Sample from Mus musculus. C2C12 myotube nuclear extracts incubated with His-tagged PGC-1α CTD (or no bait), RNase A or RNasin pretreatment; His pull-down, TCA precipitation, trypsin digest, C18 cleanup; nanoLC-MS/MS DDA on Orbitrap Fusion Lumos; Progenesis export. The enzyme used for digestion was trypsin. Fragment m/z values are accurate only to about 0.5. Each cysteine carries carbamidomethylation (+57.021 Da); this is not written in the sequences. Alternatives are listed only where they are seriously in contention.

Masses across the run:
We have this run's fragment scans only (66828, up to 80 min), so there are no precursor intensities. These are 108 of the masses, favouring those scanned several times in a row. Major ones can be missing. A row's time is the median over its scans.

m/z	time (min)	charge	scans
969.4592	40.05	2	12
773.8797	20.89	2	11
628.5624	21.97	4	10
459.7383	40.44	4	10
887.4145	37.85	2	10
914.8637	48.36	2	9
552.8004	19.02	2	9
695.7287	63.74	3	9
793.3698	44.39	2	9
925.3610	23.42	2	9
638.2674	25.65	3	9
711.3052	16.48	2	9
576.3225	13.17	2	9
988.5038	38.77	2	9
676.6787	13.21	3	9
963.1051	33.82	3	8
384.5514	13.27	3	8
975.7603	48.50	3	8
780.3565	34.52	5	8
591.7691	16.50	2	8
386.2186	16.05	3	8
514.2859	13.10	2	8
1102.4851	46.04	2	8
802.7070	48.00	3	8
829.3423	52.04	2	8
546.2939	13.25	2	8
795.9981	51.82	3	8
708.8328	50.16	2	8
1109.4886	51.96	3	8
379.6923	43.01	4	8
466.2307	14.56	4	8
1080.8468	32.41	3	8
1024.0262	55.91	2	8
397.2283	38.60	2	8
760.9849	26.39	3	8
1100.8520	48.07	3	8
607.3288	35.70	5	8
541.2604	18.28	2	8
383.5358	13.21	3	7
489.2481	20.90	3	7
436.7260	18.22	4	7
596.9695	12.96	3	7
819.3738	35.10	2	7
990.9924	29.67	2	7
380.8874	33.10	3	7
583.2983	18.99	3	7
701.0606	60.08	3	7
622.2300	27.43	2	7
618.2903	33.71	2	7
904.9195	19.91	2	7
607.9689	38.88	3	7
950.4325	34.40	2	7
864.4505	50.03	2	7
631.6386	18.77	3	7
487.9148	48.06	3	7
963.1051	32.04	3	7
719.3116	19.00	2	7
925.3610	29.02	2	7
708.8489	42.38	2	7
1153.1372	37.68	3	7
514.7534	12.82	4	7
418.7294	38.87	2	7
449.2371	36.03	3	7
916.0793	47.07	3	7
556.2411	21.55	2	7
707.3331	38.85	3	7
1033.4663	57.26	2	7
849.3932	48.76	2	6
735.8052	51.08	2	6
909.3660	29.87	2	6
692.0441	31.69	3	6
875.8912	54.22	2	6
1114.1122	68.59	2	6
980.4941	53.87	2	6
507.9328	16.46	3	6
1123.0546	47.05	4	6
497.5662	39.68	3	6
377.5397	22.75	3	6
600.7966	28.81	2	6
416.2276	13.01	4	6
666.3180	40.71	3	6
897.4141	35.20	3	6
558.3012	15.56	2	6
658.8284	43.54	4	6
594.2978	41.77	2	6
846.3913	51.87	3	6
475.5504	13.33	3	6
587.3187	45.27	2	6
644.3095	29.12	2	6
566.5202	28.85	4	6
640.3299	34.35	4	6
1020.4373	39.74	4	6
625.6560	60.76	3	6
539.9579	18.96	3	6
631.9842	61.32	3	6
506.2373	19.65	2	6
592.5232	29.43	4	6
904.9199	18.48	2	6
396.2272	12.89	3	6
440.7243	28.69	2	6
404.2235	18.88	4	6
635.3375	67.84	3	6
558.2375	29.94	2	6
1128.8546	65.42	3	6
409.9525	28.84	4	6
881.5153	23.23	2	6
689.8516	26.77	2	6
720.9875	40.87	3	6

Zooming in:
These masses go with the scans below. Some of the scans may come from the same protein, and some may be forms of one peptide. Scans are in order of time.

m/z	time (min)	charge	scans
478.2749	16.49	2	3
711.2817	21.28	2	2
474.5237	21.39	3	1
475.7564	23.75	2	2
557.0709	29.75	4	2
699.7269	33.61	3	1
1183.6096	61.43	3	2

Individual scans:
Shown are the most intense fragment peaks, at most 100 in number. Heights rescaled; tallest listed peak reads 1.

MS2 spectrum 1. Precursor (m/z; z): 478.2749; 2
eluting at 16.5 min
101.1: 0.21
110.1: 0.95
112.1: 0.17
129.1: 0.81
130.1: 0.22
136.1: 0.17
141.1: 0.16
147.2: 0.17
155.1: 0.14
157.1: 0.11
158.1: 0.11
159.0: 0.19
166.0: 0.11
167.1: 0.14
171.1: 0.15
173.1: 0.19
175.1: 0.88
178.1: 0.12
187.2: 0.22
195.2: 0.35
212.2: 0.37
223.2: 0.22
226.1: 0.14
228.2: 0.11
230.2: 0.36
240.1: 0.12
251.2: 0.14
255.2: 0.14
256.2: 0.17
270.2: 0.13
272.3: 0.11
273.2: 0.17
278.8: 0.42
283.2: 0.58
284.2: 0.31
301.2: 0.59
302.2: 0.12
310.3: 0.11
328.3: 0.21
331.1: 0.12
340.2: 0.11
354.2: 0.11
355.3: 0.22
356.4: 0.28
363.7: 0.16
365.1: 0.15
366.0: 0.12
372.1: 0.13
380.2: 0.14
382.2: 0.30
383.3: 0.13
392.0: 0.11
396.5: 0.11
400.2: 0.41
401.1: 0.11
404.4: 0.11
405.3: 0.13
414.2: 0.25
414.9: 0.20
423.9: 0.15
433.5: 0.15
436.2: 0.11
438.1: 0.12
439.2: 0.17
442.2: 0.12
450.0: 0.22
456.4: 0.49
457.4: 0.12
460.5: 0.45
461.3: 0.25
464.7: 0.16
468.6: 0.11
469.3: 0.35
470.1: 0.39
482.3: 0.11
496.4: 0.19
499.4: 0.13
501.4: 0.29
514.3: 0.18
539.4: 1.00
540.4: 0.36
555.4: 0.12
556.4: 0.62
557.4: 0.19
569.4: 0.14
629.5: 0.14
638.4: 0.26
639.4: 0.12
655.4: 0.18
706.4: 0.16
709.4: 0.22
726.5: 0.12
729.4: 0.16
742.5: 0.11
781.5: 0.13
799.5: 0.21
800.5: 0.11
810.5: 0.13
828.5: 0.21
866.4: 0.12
First choice: GATAVPQRR, 99%
Identified fragments:
mz,ion
101.1,a_2
129.1,b_2
175.1,y_1
212.2,b_3-H2O
230.2,b_3
278.8,y_4^2+
283.2,b_4-H2O
301.2,b_4
382.2,b_5-H2O
400.2,b_5
401.1,b_5 iso1
469.3,p-H2O^2+
556.4,y_4
557.4,y_4 iso1
638.4,y_5-NH3
639.4,y_5-NH3 iso1
655.4,y_5
709.4,y_6-NH3
726.5,y_6
781.5,b_8
810.5,y_7-NH3

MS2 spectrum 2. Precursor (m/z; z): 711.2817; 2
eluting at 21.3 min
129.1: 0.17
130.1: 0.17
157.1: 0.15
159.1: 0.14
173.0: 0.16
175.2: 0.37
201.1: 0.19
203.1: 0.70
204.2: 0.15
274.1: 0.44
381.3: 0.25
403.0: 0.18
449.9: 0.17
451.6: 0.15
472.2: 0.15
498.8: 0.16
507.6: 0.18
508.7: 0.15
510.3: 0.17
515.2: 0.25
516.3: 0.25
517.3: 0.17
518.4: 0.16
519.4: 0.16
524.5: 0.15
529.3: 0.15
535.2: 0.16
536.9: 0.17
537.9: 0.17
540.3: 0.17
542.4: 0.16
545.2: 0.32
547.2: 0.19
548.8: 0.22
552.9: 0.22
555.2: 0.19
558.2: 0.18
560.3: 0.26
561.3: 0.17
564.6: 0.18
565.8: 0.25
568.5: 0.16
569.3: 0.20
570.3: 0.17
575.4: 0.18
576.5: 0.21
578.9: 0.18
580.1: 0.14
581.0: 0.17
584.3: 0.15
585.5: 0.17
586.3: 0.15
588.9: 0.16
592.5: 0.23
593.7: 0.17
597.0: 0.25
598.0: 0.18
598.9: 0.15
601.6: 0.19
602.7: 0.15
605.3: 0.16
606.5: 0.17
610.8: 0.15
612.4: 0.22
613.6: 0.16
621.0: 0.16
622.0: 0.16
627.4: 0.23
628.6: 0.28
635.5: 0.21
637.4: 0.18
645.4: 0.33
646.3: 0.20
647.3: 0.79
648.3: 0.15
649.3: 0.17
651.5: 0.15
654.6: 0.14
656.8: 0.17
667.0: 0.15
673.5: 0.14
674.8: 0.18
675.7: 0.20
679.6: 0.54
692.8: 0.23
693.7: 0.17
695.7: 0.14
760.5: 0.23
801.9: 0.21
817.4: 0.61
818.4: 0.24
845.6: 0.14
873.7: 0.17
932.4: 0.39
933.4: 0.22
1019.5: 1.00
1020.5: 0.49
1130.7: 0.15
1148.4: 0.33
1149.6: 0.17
First choice: SDAESDGDEFGHR, 99%
Identified fragments:
mz,ion
157.1,y_1-H2O
175.2,y_1 or a_2
203.1,b_2
274.1,b_3
403.0,b_4
472.2,b_5-H2O
510.3,y_9^2+
516.3,y_4
605.3,b_6
645.4,y_5
760.5,y_6
817.4,y_7
818.4,y_7 iso1
932.4,y_8
933.4,y_8 iso1
1019.5,y_9
1020.5,y_9 iso1
1148.4,y_10
1149.6,y_10 iso1

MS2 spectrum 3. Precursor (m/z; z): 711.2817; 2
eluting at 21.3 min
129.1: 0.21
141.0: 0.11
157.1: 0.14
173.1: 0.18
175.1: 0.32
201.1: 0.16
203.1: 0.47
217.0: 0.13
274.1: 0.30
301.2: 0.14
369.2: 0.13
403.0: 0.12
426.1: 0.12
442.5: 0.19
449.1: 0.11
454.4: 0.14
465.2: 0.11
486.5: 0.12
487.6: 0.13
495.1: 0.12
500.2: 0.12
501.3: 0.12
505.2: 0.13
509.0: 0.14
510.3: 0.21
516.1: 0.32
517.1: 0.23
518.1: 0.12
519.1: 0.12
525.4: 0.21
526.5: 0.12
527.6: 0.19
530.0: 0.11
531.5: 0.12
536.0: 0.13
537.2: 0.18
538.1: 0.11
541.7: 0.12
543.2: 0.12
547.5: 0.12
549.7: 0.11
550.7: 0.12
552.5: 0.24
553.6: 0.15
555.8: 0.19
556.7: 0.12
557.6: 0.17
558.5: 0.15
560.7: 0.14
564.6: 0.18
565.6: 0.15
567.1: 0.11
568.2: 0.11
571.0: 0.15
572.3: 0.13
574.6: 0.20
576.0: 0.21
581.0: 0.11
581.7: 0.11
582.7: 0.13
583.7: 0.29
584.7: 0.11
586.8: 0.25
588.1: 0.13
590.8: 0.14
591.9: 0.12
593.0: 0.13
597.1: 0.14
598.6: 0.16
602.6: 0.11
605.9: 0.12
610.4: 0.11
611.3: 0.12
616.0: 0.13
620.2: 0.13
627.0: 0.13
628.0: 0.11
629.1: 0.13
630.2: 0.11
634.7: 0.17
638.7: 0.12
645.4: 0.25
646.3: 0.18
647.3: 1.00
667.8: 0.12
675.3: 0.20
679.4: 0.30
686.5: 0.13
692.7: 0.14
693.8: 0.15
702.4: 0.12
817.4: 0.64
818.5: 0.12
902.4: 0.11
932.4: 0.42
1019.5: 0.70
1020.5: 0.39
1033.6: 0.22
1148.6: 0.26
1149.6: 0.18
The same precursor as scan 2 and at about the same time. Shared peaks include that scan's b_3, b_4, y_4, y_5, y_7, y_8, y_9 and y_10.
First choice: SDAESDGDEFGHR, 99%
Identified fragments:
mz,ion
175.1,y_1 or a_2
203.1,b_2
274.1,b_3
369.2,y_3
403.0,b_4
516.1,y_4
645.4,y_5
702.4,p-H2O^2+
817.4,y_7
818.5,y_7 iso1
932.4,y_8
1019.5,y_9
1020.5,y_9 iso1
1148.6,y_10
1149.6,y_10 iso1

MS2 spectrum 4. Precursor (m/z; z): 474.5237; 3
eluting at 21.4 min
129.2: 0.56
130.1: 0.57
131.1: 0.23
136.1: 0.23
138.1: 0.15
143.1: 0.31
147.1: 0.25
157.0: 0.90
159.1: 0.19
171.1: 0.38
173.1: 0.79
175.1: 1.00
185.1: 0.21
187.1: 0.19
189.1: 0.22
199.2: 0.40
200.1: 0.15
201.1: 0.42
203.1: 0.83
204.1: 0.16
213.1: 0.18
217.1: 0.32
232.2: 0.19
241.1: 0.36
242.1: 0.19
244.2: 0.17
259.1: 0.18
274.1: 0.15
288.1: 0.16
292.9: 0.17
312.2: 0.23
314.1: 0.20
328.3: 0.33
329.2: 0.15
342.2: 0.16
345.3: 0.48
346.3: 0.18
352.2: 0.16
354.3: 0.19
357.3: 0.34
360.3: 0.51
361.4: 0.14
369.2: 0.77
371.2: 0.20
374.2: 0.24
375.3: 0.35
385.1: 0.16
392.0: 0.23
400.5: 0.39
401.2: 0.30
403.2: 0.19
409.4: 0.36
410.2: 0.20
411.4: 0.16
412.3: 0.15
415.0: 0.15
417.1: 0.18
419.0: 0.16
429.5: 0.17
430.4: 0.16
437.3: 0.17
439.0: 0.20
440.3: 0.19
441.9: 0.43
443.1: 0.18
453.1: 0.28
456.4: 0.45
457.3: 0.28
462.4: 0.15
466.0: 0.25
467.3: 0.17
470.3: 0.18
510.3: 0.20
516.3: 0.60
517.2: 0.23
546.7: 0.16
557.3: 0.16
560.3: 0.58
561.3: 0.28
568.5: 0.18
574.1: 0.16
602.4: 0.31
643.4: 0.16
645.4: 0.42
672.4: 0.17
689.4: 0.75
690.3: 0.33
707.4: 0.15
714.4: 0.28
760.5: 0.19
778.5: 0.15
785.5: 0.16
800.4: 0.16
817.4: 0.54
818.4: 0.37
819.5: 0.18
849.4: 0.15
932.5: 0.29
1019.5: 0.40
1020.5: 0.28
The same neutral mass as scan 2, at another charge and at about the same time. The peaks in common include scan 2's b_3, b_4, y_4, y_5, y_7, y_8, y_9 and y_9^2+.
First choice: SDAESDGDEFGHR, 99%
Identified fragments:
mz,ion
175.1,y_1 or a_2
185.1,b_2-H2O or y_3^2+
203.1,b_2
274.1,b_3
312.2,y_2
352.2,y_3-NH3
369.2,y_3
403.2,b_4
409.4,y_7^2+
510.3,y_9^2+
516.3,y_4
517.2,y_4 iso1
645.4,y_5
817.4,y_7
818.4,y_7 iso1
932.5,y_8
1019.5,y_9
1020.5,y_9 iso1

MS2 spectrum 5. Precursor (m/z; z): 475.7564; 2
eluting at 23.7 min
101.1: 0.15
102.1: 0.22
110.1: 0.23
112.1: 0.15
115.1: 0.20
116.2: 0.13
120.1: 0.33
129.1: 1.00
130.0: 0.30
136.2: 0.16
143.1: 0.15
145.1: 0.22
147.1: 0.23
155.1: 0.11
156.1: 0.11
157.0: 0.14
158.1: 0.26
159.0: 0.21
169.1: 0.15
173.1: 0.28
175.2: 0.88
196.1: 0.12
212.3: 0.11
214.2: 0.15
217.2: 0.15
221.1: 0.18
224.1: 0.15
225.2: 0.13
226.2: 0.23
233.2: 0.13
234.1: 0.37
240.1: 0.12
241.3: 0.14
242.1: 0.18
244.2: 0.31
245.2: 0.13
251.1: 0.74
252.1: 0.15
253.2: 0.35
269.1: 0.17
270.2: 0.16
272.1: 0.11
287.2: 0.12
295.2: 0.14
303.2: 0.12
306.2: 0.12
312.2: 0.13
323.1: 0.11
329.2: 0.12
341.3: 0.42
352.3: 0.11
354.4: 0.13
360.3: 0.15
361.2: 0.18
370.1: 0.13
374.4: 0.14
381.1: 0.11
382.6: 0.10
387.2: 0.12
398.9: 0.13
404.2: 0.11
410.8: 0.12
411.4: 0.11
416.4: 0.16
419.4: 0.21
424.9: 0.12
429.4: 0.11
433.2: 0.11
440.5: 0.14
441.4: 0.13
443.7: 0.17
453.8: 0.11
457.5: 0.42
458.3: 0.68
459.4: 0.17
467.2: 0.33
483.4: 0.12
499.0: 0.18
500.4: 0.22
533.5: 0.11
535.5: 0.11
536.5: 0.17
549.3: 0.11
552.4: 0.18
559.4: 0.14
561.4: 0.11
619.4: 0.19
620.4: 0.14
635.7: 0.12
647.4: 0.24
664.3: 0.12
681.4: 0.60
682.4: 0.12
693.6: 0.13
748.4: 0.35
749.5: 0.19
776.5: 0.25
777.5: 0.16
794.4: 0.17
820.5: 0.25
First choice: LRETFER, 80%
Identified fragments:
mz,ion
120.1,imm F
175.2,y_1
253.2,b_2-NH3
270.2,b_2
287.2,y_2-NH3
341.3,y_5^2+
433.2,y_3-H2O
467.2,p-H2O^2+
500.4,b_4
552.4,y_4
647.4,b_5
681.4,y_5
682.4,y_5 iso1
776.5,b_6
777.5,b_6 iso1

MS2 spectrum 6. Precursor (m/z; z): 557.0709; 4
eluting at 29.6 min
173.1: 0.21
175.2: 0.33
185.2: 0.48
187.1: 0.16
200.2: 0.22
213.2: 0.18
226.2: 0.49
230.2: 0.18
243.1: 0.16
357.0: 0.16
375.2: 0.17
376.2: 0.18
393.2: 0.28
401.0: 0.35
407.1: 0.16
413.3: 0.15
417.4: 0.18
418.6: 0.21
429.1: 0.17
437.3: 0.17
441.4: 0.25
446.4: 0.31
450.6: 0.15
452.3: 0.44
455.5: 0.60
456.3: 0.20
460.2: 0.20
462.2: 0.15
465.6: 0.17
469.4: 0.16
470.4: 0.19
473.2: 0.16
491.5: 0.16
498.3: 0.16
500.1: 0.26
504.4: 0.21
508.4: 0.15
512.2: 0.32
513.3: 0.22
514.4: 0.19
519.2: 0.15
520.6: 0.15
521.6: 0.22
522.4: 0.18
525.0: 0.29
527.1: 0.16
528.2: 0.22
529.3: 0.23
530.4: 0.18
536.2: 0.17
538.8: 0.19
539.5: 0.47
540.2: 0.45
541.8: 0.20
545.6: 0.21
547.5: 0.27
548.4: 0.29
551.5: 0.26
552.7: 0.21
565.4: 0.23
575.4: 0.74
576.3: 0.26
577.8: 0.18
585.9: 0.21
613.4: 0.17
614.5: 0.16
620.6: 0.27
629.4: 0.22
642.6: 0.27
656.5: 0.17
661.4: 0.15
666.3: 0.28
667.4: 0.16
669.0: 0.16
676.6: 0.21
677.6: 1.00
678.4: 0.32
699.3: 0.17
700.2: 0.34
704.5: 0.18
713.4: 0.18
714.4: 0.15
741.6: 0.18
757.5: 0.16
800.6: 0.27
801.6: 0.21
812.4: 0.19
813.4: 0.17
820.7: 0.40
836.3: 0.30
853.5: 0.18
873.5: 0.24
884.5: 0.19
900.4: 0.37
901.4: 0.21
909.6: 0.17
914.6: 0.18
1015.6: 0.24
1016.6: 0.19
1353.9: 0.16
First choice: KATATISAKPQITNPKAEVTR, 99%
Identified fragments:
mz,ion
175.2,y_1
200.2,b_2
375.2,y_3
401.0,y_7^2+
452.3,y_12^3+
473.2,b_5
504.4,y_4
508.4,y_9^2+ or b_15^3+
575.4,y_5
576.3,y_5 iso1
656.5,b_13^2+ or b_7-NH3
677.6,y_12^2+
713.4,b_14^2+
741.6,y_13^2+
800.6,y_7
820.7,y_15^2+
914.6,y_8
1015.6,y_9
1016.6,y_9 iso1
1353.9,y_12

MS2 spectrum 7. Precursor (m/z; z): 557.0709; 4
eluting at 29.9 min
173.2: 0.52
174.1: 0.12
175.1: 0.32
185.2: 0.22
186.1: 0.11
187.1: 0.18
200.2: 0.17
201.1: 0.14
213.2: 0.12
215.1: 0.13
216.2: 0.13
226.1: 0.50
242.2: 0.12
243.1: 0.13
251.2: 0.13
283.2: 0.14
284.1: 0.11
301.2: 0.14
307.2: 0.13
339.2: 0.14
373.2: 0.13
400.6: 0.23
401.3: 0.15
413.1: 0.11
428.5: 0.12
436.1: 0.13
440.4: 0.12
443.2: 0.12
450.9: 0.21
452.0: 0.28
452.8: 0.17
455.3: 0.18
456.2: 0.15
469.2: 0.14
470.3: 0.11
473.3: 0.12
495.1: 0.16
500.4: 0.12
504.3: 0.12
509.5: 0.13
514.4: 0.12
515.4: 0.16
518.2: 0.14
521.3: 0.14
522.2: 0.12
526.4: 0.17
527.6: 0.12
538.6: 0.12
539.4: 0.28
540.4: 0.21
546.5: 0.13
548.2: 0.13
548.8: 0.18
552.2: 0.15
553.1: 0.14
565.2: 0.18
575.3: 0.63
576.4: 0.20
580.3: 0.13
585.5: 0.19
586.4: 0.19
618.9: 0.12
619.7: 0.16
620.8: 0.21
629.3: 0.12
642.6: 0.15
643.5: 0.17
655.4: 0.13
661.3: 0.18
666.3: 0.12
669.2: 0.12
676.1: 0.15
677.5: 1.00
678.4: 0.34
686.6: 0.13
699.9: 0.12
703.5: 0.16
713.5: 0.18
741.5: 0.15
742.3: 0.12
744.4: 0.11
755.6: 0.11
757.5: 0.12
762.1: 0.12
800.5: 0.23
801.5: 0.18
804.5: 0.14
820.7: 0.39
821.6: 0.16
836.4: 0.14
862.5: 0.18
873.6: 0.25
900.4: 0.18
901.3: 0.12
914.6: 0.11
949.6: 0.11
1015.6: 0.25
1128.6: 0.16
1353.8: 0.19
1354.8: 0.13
Same precursor as scan 6 and at about the same time. Shared peaks include scan 6's y_5, y_7, y_8, y_9, y_12, y_12^2+, y_13^2+ and y_15^2+.
First choice: KATATISAKPQITNPKAEVTR, 99%
Identified fragments:
mz,ion
175.1,y_1
200.2,b_2
301.2,b_3
455.3,b_5-H2O
473.3,b_5
504.3,y_4
575.3,y_5
576.4,y_5 iso1
655.4,b_7-H2O
677.5,y_12^2+
703.5,y_6
713.5,b_14^2+
741.5,y_13^2+
744.4,b_8
762.1,b_15^2+
800.5,y_7
820.7,y_15^2+
914.6,y_8
1015.6,y_9
1128.6,y_10
1353.8,y_12
1354.8,y_12 iso1

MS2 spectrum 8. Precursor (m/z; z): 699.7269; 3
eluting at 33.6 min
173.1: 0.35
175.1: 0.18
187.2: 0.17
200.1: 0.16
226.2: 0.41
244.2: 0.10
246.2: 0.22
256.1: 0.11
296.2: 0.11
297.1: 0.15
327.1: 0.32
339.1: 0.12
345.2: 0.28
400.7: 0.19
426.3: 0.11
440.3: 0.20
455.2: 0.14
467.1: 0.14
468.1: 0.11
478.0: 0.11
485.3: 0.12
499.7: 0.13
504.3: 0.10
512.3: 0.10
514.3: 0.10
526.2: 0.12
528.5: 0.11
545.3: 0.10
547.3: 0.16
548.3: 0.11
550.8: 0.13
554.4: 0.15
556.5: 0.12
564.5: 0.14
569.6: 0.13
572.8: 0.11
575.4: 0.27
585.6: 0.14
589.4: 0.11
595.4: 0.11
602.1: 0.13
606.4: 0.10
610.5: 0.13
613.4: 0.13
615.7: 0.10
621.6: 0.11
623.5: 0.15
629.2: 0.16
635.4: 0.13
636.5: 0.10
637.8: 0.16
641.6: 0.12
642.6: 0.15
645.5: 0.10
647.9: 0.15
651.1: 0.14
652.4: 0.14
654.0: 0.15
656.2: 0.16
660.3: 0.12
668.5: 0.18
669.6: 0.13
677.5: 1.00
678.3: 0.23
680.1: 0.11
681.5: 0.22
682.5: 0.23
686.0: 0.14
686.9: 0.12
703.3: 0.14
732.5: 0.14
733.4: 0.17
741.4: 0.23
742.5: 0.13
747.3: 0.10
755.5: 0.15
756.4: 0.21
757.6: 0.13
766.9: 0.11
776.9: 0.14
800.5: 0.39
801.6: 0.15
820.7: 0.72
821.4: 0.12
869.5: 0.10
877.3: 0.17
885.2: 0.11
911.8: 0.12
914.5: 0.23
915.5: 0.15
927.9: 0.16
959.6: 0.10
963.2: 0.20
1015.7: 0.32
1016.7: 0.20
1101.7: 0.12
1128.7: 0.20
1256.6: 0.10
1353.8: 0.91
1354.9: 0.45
Compared with scan 6, this peptide measures about 128.10 Da lighter. Shared peaks include that scan's y_5, y_7, y_8, y_9, y_12, y_12^2+, y_13^2+ and y_15^2+. Shifted by that mass: that scan's b_5 to 345.2 (b_4 here).
First choice: ATATISAKPQITNPKAEVTR, 99%
Identified fragments:
mz,ion
173.1,b_2
175.1,y_1
226.2,b_3-H2O
244.2,b_3
327.1,b_4-H2O
345.2,b_4
440.3,b_5-H2O
485.3,b_10^2+
504.3,y_4
545.3,b_6
575.4,y_5
629.2,y_11^2+
677.5,y_12^2+
703.3,y_6
741.4,y_13^2+
776.9,y_14^2+
800.5,y_7
801.6,y_7 iso1
820.7,y_15^2+
877.3,y_16^2+
911.8,b_18^2+
914.5,y_8
915.5,y_8 iso1
963.2,y_18^2+
1015.7,y_9
1016.7,y_9 iso1
1128.7,y_10
1256.6,y_11
1353.8,y_12
1354.9,y_12 iso1

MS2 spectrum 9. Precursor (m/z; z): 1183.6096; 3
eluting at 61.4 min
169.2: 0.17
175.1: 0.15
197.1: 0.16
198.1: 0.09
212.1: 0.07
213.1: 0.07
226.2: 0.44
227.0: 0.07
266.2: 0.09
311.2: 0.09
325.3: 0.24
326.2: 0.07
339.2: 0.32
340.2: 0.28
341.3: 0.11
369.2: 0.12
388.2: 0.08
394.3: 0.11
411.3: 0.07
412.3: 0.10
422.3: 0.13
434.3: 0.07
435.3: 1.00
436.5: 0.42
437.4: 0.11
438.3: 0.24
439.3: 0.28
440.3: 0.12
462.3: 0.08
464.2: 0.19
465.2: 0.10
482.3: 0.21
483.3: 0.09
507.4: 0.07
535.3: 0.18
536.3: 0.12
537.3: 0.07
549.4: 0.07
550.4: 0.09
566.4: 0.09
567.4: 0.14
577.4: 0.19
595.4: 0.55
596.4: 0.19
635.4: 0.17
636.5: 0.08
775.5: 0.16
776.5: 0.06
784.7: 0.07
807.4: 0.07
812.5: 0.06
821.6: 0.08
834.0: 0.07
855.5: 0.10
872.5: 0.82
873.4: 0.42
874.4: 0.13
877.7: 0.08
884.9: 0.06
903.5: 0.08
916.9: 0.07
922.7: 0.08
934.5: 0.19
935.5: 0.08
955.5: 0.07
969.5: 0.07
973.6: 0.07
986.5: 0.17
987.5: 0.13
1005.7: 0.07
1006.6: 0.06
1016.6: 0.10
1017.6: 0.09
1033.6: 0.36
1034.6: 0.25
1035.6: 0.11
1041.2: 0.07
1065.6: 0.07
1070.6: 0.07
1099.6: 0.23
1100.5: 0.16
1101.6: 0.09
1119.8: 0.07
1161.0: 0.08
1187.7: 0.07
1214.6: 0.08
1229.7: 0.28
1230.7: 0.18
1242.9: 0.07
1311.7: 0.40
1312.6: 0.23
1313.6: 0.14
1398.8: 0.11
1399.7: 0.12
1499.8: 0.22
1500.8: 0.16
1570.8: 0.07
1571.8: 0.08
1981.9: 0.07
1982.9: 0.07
First choice: GSHSLLPNQVPVPQLPVQSATSPDLNPPQDPYR, 99%
Identified fragments:
mz,ion
175.1,y_1
369.2,b_4
388.2,y_6^2+
435.3,y_3
464.2,b_5-H2O
482.3,b_5
483.3,b_5 iso1
550.4,y_4
577.4,b_6-H2O
595.4,b_6
596.4,b_6 iso1
775.5,y_6
776.5,y_6 iso1
784.7,b_15^2+
855.5,y_7-NH3
872.5,y_7
873.4,y_7 iso1
934.5,b_9
935.5,b_9 iso1
969.5,y_8-NH3
986.5,y_8
987.5,y_8 iso1
1005.7,a_10
1016.6,b_20-H2O^2+ or b_10-NH3
1033.6,b_10
1034.6,b_10 iso1
1099.6,y_9
1100.5,y_9 iso1
1119.8,b_22^2+
1161.0,y_21^2+
1214.6,y_10
1229.7,b_12
1230.7,b_12 iso1
1311.7,y_11
1312.6,y_11 iso1
1398.8,y_12
1399.7,y_12 iso1
1499.8,y_13
1500.8,y_13 iso1
1570.8,y_14
1571.8,y_14 iso1
1981.9,y_18
1982.9,y_18 iso1

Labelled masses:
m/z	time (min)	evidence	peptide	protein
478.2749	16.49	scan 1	GATAVPQRR	Wbp11
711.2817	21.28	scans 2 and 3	SDAESDGDEFGHR	Wbp11
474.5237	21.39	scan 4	SDAESDGDEFGHR	Wbp11
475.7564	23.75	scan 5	LRETFER (uncertain)	Wbp11, if the peptide is right
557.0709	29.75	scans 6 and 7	KATATISAKPQITNPKAEVTR	Wbp11
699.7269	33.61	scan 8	ATATISAKPQITNPKAEVTR	Wbp11
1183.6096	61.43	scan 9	GSHSLLPNQVPVPQLPVQSATSPDLNPPQDPYR	Tcf4

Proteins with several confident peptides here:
- Scans 1, 2, 3, 4, 6, 7 and 8: 4 peptides of WW domain-binding protein 11 (Wbp11, Q923D5). These scans cover residues 279-291, 557-577 and 591-599 of its 641 residues. Scan 5 may belong here too.